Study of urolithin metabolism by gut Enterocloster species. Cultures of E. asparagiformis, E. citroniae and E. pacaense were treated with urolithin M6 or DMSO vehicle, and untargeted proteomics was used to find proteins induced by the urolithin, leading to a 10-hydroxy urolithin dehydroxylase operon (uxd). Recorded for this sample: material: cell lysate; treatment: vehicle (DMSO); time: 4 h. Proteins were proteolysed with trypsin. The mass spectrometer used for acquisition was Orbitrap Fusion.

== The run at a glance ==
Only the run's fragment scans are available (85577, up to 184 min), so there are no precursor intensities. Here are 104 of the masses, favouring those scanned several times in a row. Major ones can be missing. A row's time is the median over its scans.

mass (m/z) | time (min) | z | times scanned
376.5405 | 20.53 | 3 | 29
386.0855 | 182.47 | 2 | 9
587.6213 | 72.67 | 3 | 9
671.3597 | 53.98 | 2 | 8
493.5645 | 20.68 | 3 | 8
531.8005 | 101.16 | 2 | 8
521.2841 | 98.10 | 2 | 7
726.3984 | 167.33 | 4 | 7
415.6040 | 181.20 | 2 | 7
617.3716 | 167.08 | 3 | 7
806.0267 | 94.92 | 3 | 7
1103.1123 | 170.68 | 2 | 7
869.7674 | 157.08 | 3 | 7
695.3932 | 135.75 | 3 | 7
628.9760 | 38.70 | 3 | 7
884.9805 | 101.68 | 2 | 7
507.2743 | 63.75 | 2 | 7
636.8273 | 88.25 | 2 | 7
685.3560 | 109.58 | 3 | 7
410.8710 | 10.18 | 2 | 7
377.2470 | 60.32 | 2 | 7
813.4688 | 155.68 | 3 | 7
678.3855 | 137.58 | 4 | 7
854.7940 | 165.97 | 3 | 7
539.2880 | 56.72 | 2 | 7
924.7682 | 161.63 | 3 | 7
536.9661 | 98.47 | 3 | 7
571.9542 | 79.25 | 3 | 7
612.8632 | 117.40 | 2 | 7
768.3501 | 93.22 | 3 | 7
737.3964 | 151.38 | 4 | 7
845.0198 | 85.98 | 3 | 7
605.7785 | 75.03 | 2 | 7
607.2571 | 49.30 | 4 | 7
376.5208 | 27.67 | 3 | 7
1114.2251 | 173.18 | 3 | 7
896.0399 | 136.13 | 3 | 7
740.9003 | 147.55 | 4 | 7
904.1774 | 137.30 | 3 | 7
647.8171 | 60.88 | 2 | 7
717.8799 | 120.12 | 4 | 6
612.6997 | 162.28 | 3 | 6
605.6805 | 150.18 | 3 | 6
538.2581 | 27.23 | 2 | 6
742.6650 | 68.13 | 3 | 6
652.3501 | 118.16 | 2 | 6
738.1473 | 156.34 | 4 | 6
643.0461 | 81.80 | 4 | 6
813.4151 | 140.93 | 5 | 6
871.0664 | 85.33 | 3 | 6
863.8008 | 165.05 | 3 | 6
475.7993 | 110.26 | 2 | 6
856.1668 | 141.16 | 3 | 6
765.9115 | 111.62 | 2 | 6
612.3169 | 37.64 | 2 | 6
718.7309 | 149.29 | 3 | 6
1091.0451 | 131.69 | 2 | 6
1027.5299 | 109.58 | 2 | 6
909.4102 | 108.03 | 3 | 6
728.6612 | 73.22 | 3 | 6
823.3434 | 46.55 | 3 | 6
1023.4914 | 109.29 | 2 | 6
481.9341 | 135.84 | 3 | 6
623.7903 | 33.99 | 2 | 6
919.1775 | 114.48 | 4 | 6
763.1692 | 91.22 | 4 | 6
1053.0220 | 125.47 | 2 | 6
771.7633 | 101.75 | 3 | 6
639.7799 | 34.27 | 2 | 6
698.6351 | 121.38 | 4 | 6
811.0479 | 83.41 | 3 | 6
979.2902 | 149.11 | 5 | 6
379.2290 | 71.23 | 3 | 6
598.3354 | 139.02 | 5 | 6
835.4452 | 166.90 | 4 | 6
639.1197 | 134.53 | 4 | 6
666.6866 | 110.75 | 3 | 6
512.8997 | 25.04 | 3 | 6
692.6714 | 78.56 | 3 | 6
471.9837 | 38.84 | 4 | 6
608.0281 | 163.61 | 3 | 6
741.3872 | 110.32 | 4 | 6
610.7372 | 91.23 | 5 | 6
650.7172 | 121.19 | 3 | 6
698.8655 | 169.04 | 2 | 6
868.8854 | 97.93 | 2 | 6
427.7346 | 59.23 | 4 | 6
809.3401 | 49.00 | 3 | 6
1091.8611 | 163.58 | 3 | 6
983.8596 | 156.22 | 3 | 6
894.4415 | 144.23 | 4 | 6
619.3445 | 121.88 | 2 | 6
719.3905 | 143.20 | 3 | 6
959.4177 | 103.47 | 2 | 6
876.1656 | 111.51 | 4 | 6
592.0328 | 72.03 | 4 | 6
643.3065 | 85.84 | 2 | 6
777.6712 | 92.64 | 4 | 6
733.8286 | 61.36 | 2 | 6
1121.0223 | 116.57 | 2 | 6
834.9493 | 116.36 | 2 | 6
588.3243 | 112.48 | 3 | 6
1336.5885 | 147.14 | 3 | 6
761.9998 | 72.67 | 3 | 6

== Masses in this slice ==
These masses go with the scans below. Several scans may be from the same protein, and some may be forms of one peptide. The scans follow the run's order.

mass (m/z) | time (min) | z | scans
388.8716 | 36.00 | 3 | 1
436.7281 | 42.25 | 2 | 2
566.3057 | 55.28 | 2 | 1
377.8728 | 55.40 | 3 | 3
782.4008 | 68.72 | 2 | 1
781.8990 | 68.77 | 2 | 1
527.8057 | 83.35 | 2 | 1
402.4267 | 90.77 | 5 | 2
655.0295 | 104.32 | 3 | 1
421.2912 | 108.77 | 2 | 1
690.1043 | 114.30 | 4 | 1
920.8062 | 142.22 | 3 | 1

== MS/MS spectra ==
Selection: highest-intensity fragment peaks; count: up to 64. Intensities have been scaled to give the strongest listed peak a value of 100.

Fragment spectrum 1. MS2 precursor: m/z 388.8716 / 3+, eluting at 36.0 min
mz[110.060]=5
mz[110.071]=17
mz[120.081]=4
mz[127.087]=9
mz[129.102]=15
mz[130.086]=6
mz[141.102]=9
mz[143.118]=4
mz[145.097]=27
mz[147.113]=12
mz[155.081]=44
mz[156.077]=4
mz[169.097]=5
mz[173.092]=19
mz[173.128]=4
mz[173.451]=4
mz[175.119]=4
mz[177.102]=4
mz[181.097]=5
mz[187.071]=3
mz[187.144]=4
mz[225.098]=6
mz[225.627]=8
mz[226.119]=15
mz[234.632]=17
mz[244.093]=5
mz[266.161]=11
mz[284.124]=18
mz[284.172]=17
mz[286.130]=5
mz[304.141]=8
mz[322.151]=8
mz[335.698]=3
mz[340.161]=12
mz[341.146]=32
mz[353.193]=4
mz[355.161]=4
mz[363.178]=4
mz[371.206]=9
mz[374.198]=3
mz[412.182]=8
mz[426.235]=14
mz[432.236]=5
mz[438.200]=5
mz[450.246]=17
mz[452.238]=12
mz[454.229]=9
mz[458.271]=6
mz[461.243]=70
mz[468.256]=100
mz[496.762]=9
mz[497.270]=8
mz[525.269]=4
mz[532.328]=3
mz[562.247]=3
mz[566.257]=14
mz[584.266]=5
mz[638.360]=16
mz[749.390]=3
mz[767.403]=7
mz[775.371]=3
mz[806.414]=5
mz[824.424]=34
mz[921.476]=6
Assignments: 147.113 -> y(1) +K, 284.172 -> y(2) +H, 371.206 -> y(3) +S, 468.256 -> y(4) +P, 234.632 -> y(4) 2+, 638.360 -> y(6) +GI, 767.403 -> y(7) +E, 824.424 -> y(8) +G, 921.476 -> y(9) +P, 461.243 -> y(9) 2+, 496.762 -> y(10) 2+ +A, 173.092 -> b(2) +AT, 584.266 -> b(7), 129.102 -> y(1)-H2O, 130.086 -> y(1)-NH3, 266.161 -> y(2)-H2O, 353.193 -> y(3)-H2O, 177.102 -> y(3)-H2O 2+, 450.246 -> y(4)-H2O, 225.627 -> y(4)-H2O 2+, 749.390 -> y(7)-H2O, 806.414 -> y(8)-H2O, 452.238 -> y(9)-H2O 2+, 155.081 -> b(2)-H2O, 226.119 -> b(3)-H2O, 566.257 -> b(7)-H2O, 145.097 -> a(2), 141.102 -> internal AP-CO, 169.097 -> internal AP, 187.071 -> internal GE, 225.098 -> internal SH, 244.093 -> internal GEG, 284.124 -> internal PGE, 304.141 -> internal PSH-H2O, 322.151 -> internal PSH, 341.146 -> internal PGEG, 355.161 -> internal APGE, 454.229 -> internal PGEGI, 110.071 -> imm H
Top hit: ATAPGEGIPSHK
Conf.: confident
Source protein: 2-keto-4-pentenoate hydratase/2-oxohepta-3-ene-1,7-dioic acid hydratase in catechol pathway (ABID13_001769, A0A3E2VE49, Enterocloster citroniae)

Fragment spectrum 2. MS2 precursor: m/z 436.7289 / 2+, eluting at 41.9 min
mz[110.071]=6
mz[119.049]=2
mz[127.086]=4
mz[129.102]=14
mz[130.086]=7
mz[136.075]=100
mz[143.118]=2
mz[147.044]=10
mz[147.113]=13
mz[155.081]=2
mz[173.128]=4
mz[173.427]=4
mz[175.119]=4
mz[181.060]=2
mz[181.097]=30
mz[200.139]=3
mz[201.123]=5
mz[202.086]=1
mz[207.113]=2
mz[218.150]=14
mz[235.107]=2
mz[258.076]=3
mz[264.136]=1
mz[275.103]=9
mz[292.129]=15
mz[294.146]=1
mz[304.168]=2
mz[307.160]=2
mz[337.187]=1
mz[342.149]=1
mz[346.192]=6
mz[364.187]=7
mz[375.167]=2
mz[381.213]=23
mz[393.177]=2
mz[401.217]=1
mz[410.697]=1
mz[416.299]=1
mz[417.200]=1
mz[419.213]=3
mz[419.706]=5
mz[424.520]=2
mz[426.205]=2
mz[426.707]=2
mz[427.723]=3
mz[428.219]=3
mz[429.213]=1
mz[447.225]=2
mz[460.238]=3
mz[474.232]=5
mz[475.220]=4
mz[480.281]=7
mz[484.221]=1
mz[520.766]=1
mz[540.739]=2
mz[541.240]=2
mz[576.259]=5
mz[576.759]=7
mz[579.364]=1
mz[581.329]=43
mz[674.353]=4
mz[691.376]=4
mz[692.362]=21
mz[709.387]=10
Assignments: 147.113 -> y(1) +K, 218.150 -> y(2) +A, 381.213 -> y(3) +Y, 480.281 -> y(4) +V, 581.329 -> y(5) +T, 709.387 -> y(6) +Q, 292.129 -> b(2) +YQ, 393.177 -> b(3) +T, 129.102 -> y(1)-H2O, 130.086 -> y(1)-NH3, 200.139 -> y(2)-H2O, 201.123 -> y(2)-NH3, 364.187 -> y(3)-NH3, 691.376 -> y(6)-H2O, 692.362 -> y(6)-NH3, 346.192 -> y(6)-H2O 2+, 275.103 -> b(2)-NH3, 375.167 -> b(3)-H2O, 474.232 -> b(4)-H2O, 475.220 -> b(4)-NH3, 264.136 -> a(2), 427.723 -> precursor-H2O 2+, 428.219 -> precursor-NH3 2+, 207.113 -> internal YA-CO, 235.107 -> internal YA, 136.075 -> imm Y
Top hit: YQTVYAK
Conf.: confident
Source protein: S-adenosylmethionine:tRNA ribosyltransferase-isomerase (queA, A0AA41K3P2, Enterocloster citroniae)

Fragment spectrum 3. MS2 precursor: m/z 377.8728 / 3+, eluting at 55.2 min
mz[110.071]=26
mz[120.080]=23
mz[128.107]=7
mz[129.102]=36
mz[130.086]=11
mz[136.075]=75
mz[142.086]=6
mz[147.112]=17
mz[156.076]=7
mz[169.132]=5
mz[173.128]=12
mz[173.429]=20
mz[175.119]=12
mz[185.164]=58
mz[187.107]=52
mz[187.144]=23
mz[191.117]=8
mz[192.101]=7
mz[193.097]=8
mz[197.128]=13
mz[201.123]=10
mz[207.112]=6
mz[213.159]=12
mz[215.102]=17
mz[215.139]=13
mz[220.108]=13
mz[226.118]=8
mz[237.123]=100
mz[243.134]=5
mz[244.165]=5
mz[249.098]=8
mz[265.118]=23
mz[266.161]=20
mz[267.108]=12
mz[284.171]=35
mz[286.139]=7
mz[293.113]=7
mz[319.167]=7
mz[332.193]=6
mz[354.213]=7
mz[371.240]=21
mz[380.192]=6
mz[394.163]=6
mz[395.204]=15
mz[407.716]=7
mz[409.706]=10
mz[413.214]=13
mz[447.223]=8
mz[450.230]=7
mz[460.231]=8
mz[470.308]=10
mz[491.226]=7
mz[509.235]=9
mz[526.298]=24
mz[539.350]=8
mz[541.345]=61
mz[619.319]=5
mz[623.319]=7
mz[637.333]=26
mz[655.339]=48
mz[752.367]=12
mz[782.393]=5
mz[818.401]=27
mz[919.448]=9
Assignments: 147.112 -> y(1) +K, 284.171 -> y(2) +H, 413.214 -> y(3) +E, 207.112 -> y(3) 2+, 526.298 -> y(4) +I, 655.339 -> y(5) +E, 818.401 -> y(6) +Y, 409.706 -> y(6) 2+, 919.448 -> y(7) +T, 460.231 -> y(7) 2+, 213.159 -> b(2) +LV, 129.102 -> y(1)-H2O, 130.086 -> y(1)-NH3, 266.161 -> y(2)-H2O, 395.204 -> y(3)-H2O, 637.333 -> y(5)-H2O, 319.167 -> y(5)-H2O 2+, 185.164 -> a(2), 380.192 -> internal IEH, 394.163 -> internal TYE, 509.235 -> internal EIEH, 110.071 -> imm H, 136.075 -> imm Y
Top hit: LVTYEIEHK
Conf.: confident
Source protein: 2-keto-4-pentenoate hydratase/2-oxohepta-3-ene-1,7-dioic acid hydratase in catechol pathway (ABID13_001769, A0A3E2VE49, Enterocloster citroniae)

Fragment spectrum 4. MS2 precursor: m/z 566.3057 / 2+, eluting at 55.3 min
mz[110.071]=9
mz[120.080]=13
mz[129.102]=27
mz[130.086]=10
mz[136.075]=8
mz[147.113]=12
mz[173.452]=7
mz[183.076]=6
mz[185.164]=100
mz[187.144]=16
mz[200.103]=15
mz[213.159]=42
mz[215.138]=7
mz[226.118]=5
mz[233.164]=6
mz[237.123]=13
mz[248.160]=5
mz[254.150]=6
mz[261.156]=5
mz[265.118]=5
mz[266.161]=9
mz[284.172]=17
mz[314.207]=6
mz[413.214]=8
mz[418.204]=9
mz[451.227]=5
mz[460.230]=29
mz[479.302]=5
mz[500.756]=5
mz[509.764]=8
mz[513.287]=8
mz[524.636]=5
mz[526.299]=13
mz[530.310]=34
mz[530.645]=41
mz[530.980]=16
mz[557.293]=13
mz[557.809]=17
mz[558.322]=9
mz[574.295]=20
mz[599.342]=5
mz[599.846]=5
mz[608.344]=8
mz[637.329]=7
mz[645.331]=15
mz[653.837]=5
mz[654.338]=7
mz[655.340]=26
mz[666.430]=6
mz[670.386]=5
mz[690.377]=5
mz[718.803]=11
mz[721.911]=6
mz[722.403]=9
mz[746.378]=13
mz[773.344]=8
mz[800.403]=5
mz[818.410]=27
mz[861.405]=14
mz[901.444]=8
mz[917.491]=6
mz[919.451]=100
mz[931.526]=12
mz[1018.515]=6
The same neutral mass as scan 3, at another charge and at about the same time. Shared peaks include that scan's y(1), y(2), y(3), y(4), y(5), y(6), y(7) and y(7) 2+.
Assignments: 147.113 -> y(1) +K, 284.172 -> y(2) +H, 413.214 -> y(3) +E, 526.299 -> y(4) +I, 655.340 -> y(5) +E, 818.410 -> y(6) +Y, 919.451 -> y(7) +T, 460.230 -> y(7) 2+, 1018.515 -> y(8) +V, 509.764 -> y(8) 2+, 213.159 -> b(2) +LV, 314.207 -> b(3) +T, 129.102 -> y(1)-H2O, 130.086 -> y(1)-NH3, 266.161 -> y(2)-H2O, 637.329 -> y(5)-H2O, 901.444 -> y(7)-H2O, 451.227 -> y(7)-H2O 2+, 500.756 -> y(8)-H2O 2+, 185.164 -> a(2), 237.123 -> internal TY-CO, 265.118 -> internal TY, 110.071 -> imm H, 136.075 -> imm Y
Top hit: LVTYEIEHK
Conf.: confident
Source protein: 2-keto-4-pentenoate hydratase/2-oxohepta-3-ene-1,7-dioic acid hydratase in catechol pathway (ABID13_001769, A0A3E2VE49, Enterocloster citroniae)

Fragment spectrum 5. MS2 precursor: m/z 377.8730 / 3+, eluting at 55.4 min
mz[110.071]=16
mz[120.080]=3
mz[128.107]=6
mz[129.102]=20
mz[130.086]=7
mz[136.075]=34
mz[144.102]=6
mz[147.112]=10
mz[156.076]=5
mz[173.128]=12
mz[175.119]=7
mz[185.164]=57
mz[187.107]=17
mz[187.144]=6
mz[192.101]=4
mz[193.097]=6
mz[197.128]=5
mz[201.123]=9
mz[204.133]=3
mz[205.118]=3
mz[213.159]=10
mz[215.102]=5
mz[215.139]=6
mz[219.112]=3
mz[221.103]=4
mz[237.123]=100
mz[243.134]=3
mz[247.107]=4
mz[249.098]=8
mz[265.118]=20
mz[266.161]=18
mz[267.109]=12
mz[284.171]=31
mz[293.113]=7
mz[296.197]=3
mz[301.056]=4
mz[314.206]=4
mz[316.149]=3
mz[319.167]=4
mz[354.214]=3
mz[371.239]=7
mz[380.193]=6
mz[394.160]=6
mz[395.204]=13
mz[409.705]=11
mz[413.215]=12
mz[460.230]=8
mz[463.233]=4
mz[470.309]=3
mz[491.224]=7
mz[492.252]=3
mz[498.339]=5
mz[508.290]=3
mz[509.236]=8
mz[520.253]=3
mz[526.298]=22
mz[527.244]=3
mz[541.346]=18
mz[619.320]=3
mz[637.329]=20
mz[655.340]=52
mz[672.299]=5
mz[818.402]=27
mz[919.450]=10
Same neutral mass as scan 4, in a different charge state and at about the same time. Recurring here: scan 4's y(1), y(2), y(3), y(4), y(5), y(6), y(7) and y(7) 2+.
Assignments: 147.112 -> y(1) +K, 284.171 -> y(2) +H, 413.215 -> y(3) +E, 526.298 -> y(4) +I, 655.340 -> y(5) +E, 818.402 -> y(6) +Y, 409.705 -> y(6) 2+, 919.450 -> y(7) +T, 460.230 -> y(7) 2+, 213.159 -> b(2) +LV, 314.206 -> b(3) +T, 129.102 -> y(1)-H2O, 130.086 -> y(1)-NH3, 266.161 -> y(2)-H2O, 395.204 -> y(3)-H2O, 508.290 -> y(4)-H2O, 637.329 -> y(5)-H2O, 319.167 -> y(5)-H2O 2+, 296.197 -> b(3)-H2O, 185.164 -> a(2), 173.128 -> internal VT-CO, 201.123 -> internal VT, 215.139 -> internal EI-CO, 237.123 -> internal TY-CO, 243.134 -> internal EI, 247.107 -> internal TY-H2O, 249.098 -> internal EH-H2O, 265.118 -> internal TY, 267.109 -> internal EH, 293.113 -> internal YE, 380.193 -> internal IEH, 394.160 -> internal TYE, 509.236 -> internal EIEH, 110.071 -> imm H, 136.075 -> imm Y
Top hit: LVTYEIEHK
Conf.: confident
Source protein: 2-keto-4-pentenoate hydratase/2-oxohepta-3-ene-1,7-dioic acid hydratase in catechol pathway (ABID13_001769, A0A3E2VE49, Enterocloster citroniae)

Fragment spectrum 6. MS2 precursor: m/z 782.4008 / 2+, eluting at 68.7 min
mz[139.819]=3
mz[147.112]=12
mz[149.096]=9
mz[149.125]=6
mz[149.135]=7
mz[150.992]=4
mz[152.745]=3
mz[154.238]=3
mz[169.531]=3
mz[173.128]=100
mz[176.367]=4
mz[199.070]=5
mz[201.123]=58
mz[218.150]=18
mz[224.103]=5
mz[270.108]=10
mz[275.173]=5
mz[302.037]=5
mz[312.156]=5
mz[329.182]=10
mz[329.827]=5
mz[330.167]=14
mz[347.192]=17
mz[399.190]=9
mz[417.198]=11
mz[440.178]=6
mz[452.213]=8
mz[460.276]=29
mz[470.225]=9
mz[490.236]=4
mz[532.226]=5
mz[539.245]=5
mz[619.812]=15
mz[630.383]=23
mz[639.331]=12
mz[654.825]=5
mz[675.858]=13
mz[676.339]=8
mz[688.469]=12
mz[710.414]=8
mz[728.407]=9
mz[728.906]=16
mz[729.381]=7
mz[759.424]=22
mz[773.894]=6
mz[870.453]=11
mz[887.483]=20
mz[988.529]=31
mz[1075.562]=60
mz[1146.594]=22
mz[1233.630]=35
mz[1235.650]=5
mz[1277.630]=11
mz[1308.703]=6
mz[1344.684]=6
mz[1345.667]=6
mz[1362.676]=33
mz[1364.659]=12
Assignments: 147.112 -> y(1) +K, 218.150 -> y(2) +A, 347.192 -> y(3) +E, 460.276 -> y(4) +L, 630.383 -> y(6) +GI, 759.424 -> y(7) +E, 887.483 -> y(8) +Q, 988.529 -> y(9) +T, 1075.562 -> y(10) +S, 1146.594 -> y(11) +A, 1233.630 -> y(12) +S, 1362.676 -> y(13) +E, 201.123 -> b(2) +TV, 330.167 -> b(3) +E, 417.198 -> b(4) +S, 329.182 -> y(3)-H2O, 870.453 -> y(8)-NH3, 312.156 -> b(3)-H2O, 399.190 -> b(4)-H2O, 470.225 -> b(5)-H2O, 173.128 -> a(2)
Top hit: TVESASTQEGILEAK selected as M+1
Conf.: confident
Source protein: S-adenosylmethionine:tRNA ribosyltransferase-isomerase (queA, A0AA41K3P2, Enterocloster citroniae)

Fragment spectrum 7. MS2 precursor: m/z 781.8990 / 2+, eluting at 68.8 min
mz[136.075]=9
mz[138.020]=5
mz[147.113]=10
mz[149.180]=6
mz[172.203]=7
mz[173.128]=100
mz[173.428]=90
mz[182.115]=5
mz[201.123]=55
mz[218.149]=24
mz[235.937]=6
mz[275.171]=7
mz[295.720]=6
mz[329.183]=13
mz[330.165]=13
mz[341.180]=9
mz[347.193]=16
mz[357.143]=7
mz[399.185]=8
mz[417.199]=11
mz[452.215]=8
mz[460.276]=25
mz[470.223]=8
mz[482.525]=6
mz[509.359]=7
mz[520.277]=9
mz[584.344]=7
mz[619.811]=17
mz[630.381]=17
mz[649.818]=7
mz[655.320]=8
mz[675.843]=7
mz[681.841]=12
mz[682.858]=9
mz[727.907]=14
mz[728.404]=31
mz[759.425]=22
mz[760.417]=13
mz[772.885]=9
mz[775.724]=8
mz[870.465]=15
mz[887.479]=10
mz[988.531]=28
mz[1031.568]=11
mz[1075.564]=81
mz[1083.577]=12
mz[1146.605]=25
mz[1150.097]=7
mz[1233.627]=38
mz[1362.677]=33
Assignments: 147.113 -> y(1) +K, 218.149 -> y(2) +A, 347.193 -> y(3) +E, 460.276 -> y(4) +L, 630.381 -> y(6) +GI, 759.425 -> y(7) +E, 887.479 -> y(8) +Q, 988.531 -> y(9) +T, 1075.564 -> y(10) +S, 1146.605 -> y(11) +A, 1233.627 -> y(12) +S, 1362.677 -> y(13) +E, 681.841 -> y(13) 2+, 201.123 -> b(2) +TV, 330.165 -> b(3) +E, 417.199 -> b(4) +S, 329.183 -> y(3)-H2O, 870.465 -> y(8)-NH3, 399.185 -> b(4)-H2O, 470.223 -> b(5)-H2O, 173.128 -> a(2)
Top hit: TVESASTQEGILEAK
Conf.: confident
Source protein: S-adenosylmethionine:tRNA ribosyltransferase-isomerase (queA, A0AA41K3P2, Enterocloster citroniae)

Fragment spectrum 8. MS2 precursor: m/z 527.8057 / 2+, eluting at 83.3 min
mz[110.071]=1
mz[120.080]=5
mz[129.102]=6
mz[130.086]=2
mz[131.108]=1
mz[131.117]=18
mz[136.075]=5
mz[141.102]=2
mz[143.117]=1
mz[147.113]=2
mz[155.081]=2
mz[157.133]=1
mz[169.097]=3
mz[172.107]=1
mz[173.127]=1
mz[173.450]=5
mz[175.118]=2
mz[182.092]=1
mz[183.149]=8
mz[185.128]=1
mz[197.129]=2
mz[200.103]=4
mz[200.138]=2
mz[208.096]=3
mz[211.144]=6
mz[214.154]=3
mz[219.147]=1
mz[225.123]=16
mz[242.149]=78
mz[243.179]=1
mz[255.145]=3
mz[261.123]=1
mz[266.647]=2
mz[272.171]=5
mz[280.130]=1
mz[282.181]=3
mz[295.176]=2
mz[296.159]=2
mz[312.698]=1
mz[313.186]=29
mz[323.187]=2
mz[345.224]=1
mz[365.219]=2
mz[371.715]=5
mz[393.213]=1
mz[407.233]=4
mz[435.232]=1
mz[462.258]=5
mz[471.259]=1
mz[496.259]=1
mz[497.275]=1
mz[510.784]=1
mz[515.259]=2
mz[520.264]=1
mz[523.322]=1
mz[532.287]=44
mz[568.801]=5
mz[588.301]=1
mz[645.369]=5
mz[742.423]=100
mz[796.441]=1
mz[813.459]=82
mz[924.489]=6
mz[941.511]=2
Assignments: 175.118 -> y(1) +R, 272.171 -> y(2) +P, 435.232 -> y(3) +Y, 532.287 -> y(4) +P, 266.647 -> y(4) 2+, 645.369 -> y(5) +I, 323.187 -> y(5) 2+, 742.423 -> y(6) +P, 371.715 -> y(6) 2+, 813.459 -> y(7) +A, 407.233 -> y(7) 2+, 941.511 -> y(8) +Q, 471.259 -> y(8) 2+, 242.149 -> b(2) +LQ, 313.186 -> b(3) +A, 523.322 -> b(5) +PI, 255.145 -> y(2)-NH3, 515.259 -> y(4)-NH3, 924.489 -> y(8)-NH3, 225.123 -> b(2)-NH3, 295.176 -> b(3)-H2O, 296.159 -> b(3)-NH3, 393.213 -> b(4)-NH3, 214.154 -> a(2), 141.102 -> internal AP-CO, 169.097 -> internal AP, 172.107 -> internal QA-CO, 183.149 -> internal PI-CO, 200.103 -> internal QA, 211.144 -> internal PI, 261.123 -> internal PY, 282.181 -> internal API, 136.075 -> imm Y
Top hit: LQAPIPYPR
Conf.: confident
Source protein: 2-keto-4-pentenoate hydratase/2-oxohepta-3-ene-1,7-dioic acid hydratase in catechol pathway (ABID13_001769, A0A3E2VE49, Enterocloster citroniae)

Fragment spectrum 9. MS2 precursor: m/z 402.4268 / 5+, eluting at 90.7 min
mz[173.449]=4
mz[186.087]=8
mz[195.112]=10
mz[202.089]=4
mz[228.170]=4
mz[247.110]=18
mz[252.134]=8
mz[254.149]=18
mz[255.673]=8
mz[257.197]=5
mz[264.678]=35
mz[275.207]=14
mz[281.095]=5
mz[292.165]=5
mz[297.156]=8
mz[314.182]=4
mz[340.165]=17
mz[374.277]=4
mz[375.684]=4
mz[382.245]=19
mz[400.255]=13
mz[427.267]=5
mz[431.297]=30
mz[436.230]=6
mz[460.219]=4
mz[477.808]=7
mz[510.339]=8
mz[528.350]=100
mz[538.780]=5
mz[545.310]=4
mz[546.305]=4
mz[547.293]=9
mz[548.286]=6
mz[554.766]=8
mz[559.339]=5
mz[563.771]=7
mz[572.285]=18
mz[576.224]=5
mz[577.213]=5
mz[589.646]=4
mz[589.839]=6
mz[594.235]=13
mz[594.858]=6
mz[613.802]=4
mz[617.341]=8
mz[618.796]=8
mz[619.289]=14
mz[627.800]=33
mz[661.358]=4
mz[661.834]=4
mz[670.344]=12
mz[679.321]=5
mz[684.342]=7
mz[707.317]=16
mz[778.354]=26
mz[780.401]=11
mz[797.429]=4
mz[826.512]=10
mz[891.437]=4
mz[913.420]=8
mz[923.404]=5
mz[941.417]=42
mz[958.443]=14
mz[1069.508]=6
Assignments: -
Top hit: unidentified

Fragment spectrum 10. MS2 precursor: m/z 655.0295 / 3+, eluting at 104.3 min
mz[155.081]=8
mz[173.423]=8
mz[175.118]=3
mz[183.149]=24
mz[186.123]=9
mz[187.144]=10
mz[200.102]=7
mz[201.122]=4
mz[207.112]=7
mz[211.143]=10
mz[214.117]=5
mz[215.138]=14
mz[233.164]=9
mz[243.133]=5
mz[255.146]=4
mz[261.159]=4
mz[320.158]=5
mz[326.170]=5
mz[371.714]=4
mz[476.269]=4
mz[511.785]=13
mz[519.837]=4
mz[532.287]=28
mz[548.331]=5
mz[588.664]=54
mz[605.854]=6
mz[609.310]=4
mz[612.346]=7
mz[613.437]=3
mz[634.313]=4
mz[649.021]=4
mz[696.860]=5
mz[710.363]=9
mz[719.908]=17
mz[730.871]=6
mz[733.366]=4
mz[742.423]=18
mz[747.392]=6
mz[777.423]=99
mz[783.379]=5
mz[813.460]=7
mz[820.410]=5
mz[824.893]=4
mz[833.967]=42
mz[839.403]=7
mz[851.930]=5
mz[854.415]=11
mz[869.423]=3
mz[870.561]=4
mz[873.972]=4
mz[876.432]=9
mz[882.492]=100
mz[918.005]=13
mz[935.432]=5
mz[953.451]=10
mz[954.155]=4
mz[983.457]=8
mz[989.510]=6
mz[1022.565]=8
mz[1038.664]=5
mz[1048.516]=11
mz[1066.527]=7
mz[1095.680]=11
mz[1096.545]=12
Compared with scan 8, this peptide measures about 908.47 Da heavier. Shared peaks include scan 8's y(1), y(4), y(6), y(6) 2+ and y(7). Shifted by that mass, divided by the ion's charge: scan 8's y(5) 2+ to 777.423 (y(13) 2+ here).
Assignments: 175.118 -> y(1) +R, 532.287 -> y(4) +PYP, 742.423 -> y(6) +PI, 371.714 -> y(6) 2+, 813.460 -> y(7) +A, 605.854 -> y(10) 2+ +RLQ, 719.908 -> y(12) 2+ +EV, 777.423 -> y(13) 2+ +D, 833.967 -> y(14) 2+ +I, 882.492 -> y(15) 2+ +P, 588.664 -> y(15) 3+, 918.005 -> y(16) 2+ +A, 612.346 -> y(16) 3+, 200.102 -> b(3) +GAA, 1022.565 -> b(10), 511.785 -> b(10) 2+, 255.146 -> y(2)-NH3, 873.972 -> y(15)-NH3 2+, 649.021 -> precursor-H2O 3+, 183.149 -> internal PI-CO, 211.143 -> internal PI, 326.170 -> internal PID
Top hit: GAAPIDEVRLQAPIPYPR
Conf.: confident
Source protein: 2-keto-4-pentenoate hydratase/2-oxohepta-3-ene-1,7-dioic acid hydratase in catechol pathway (ABID13_001769, A0A3E2VE49, Enterocloster citroniae)
Probable second peptide in the scan: EIINETMVFGR [z=2] - 243.133 -> b(2), 710.363 -> y(6), 839.403 -> y(7), 953.451 -> y(8), 1066.527 -> y(9)

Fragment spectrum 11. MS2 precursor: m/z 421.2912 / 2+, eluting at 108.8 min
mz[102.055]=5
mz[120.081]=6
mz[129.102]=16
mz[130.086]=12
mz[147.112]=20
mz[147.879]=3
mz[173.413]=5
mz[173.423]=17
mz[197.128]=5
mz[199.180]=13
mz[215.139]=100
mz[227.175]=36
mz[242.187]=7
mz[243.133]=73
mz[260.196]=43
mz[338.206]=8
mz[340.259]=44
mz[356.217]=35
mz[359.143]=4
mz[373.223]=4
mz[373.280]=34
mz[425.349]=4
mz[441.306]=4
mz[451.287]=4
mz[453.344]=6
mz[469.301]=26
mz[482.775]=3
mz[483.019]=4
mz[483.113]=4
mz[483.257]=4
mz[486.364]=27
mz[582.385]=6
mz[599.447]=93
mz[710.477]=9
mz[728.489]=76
Assignments: 147.112 -> y(1) +K, 260.196 -> y(2) +L, 373.280 -> y(3) +L, 486.364 -> y(4) +L, 599.447 -> y(5) +I, 728.489 -> y(6) +E, 243.133 -> b(2) +IE, 356.217 -> b(3) +I, 469.301 -> b(4) +L, 582.385 -> b(5) +L, 129.102 -> y(1)-H2O, 130.086 -> y(1)-NH3, 242.187 -> y(2)-H2O, 710.477 -> y(6)-H2O, 338.206 -> b(3)-H2O, 451.287 -> b(4)-H2O, 215.139 -> a(2), 441.306 -> a(4), 199.180 -> internal IL-CO, 227.175 -> internal IL, 340.259 -> internal ILL, 453.344 -> internal ILLL, 102.055 -> imm E
Top hit: IEILLLK
Conf.: fairly confident
Source protein: S-adenosylmethionine:tRNA ribosyltransferase-isomerase (queA, A0AA41K3P2, Enterocloster citroniae)

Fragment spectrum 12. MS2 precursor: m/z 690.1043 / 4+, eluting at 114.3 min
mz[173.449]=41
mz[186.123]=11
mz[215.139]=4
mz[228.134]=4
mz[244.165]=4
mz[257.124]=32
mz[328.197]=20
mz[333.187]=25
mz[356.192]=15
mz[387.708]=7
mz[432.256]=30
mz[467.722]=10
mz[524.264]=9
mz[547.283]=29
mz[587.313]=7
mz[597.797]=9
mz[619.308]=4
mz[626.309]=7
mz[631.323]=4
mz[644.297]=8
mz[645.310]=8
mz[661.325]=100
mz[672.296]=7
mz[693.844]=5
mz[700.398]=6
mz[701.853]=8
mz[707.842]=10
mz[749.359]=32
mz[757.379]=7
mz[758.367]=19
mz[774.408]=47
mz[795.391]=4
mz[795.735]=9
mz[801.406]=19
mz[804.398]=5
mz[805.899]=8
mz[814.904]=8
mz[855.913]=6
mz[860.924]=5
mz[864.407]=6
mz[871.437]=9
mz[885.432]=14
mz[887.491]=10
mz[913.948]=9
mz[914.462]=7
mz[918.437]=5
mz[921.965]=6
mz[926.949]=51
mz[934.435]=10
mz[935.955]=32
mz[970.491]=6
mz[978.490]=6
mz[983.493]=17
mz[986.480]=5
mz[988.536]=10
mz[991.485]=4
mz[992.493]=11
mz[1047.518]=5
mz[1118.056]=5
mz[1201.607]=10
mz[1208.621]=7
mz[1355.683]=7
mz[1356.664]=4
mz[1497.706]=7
Assignments: 333.187 -> y(3) +SAR, 432.256 -> y(4) +V, 547.283 -> y(5) +D, 661.325 -> y(6) +N, 774.408 -> y(7) +I, 387.708 -> y(7) 2+, 887.491 -> y(8) +I, 988.536 -> y(9) +T, 1208.621 -> y(11) +GY, 1355.683 -> y(12) +F, 860.924 -> y(15) 2+ +DHI, 1201.607 -> y(21) 2+, 801.406 -> y(21) 3+, 257.124 -> b(3) +AAN, 356.192 -> b(4) +V, 645.310 -> b(12) 2+, 701.853 -> b(13) 2+ +I, 885.432 -> b(16) 2+ +FGY, 935.955 -> b(17) 2+ +T, 992.493 -> b(18) 2+ +I, 644.297 -> y(6)-NH3, 757.379 -> y(7)-NH3, 864.407 -> b(9)-NH3, 795.391 -> b(15)-NH3 2+, 926.949 -> b(17)-H2O 2+, 983.493 -> b(18)-H2O 2+, 328.197 -> a(4), 215.139 -> internal TI, 228.134 -> internal IN
Top hit: AANVPAEEVRDHIFGYTIINDVSAR
Conf.: confident
Source protein: 2-keto-4-pentenoate hydratase/2-oxohepta-3-ene-1,7-dioic acid hydratase in catechol pathway (ABID13_001769, A0A3E2VE49, Enterocloster citroniae)

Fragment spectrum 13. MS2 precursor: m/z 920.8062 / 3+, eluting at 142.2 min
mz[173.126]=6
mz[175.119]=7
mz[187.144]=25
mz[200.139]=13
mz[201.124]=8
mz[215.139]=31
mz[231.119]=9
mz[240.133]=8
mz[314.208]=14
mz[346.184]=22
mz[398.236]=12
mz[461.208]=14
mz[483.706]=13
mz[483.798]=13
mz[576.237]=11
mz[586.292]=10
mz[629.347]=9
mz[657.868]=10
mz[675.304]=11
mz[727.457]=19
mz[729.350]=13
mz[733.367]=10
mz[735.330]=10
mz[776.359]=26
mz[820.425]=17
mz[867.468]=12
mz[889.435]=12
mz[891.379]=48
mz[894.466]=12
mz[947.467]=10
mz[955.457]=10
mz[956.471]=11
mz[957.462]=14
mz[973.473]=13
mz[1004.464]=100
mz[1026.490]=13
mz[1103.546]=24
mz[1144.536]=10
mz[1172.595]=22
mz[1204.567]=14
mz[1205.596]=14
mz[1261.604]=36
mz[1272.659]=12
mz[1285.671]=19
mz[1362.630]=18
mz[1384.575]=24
Assignments: 175.119 -> y(1) +R, 346.184 -> y(3) +GN, 461.208 -> y(4) +D, 576.237 -> y(5) +D, 675.304 -> y(6) +V, 776.359 -> y(7) +T, 891.379 -> y(8) +D, 1004.464 -> y(9) +I, 1103.546 -> y(10) +V, 1204.567 -> y(11) +T, 1261.604 -> y(12) +G, 1362.630 -> y(13) +T, 200.139 -> b(2) +AK, 1172.595 -> b(12), 1285.671 -> b(13) +L, 820.425 -> b(17)-H2O 2+, 187.144 -> internal LT-CO, 201.124 -> internal TV, 215.139 -> internal LT, 314.208 -> internal TVI
Top hit: AKPGTVIDFGEGLLTGTVIDTVDDGNR
Conf.: confident
Source protein: S-adenosylmethionine:tRNA ribosyltransferase-isomerase (queA, A0AA41K3P2, Enterocloster citroniae)

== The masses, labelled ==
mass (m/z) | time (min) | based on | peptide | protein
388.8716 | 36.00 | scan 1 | ATAPGEGIPSHK | 2-keto-4-pentenoate hydratase/2-oxohepta-3-ene-1,7-dioic acid hydratase in catechol pathway (A0A3E2VE49)
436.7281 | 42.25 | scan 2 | YQTVYAK | queA
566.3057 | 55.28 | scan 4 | LVTYEIEHK | 2-keto-4-pentenoate hydratase/2-oxohepta-3-ene-1,7-dioic acid hydratase in catechol pathway (A0A3E2VE49)
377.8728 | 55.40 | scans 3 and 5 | LVTYEIEHK | 2-keto-4-pentenoate hydratase/2-oxohepta-3-ene-1,7-dioic acid hydratase in catechol pathway (A0A3E2VE49)
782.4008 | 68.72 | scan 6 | TVESASTQEGILEAK selected as M+1 | queA
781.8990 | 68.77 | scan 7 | TVESASTQEGILEAK | queA
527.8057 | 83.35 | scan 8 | LQAPIPYPR | 2-keto-4-pentenoate hydratase/2-oxohepta-3-ene-1,7-dioic acid hydratase in catechol pathway (A0A3E2VE49)
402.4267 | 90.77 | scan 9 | not assigned | -
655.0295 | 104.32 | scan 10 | GAAPIDEVRLQAPIPYPR | 2-keto-4-pentenoate hydratase/2-oxohepta-3-ene-1,7-dioic acid hydratase in catechol pathway (A0A3E2VE49)
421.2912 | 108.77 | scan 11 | IEILLLK | queA
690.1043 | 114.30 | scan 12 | AANVPAEEVRDHIFGYTIINDVSAR | 2-keto-4-pentenoate hydratase/2-oxohepta-3-ene-1,7-dioic acid hydratase in catechol pathway (A0A3E2VE49)
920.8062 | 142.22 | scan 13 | AKPGTVIDFGEGLLTGTVIDTVDDGNR | queA

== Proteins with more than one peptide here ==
- Scans 1, 3, 4, 5, 8, 10 and 12: 5 peptides of 2-keto-4-pentenoate hydratase/2-oxohepta-3-ene-1,7-dioic acid hydratase in catechol pathway (ABID13_001769, A0A3E2VE49, Enterocloster citroniae). These scans cover residues 3-11, 65-82, 124-135 and 155-179 of its 298 residues.
- Scans 2, 6, 7, 11 and 13: 4 peptides of S-adenosylmethionine:tRNA ribosyltransferase-isomerase (queA, A0AA41K3P2, Enterocloster citroniae). These scans cover residues 79-85, 102-128, 164-170 and 259-273 of its 349 residues.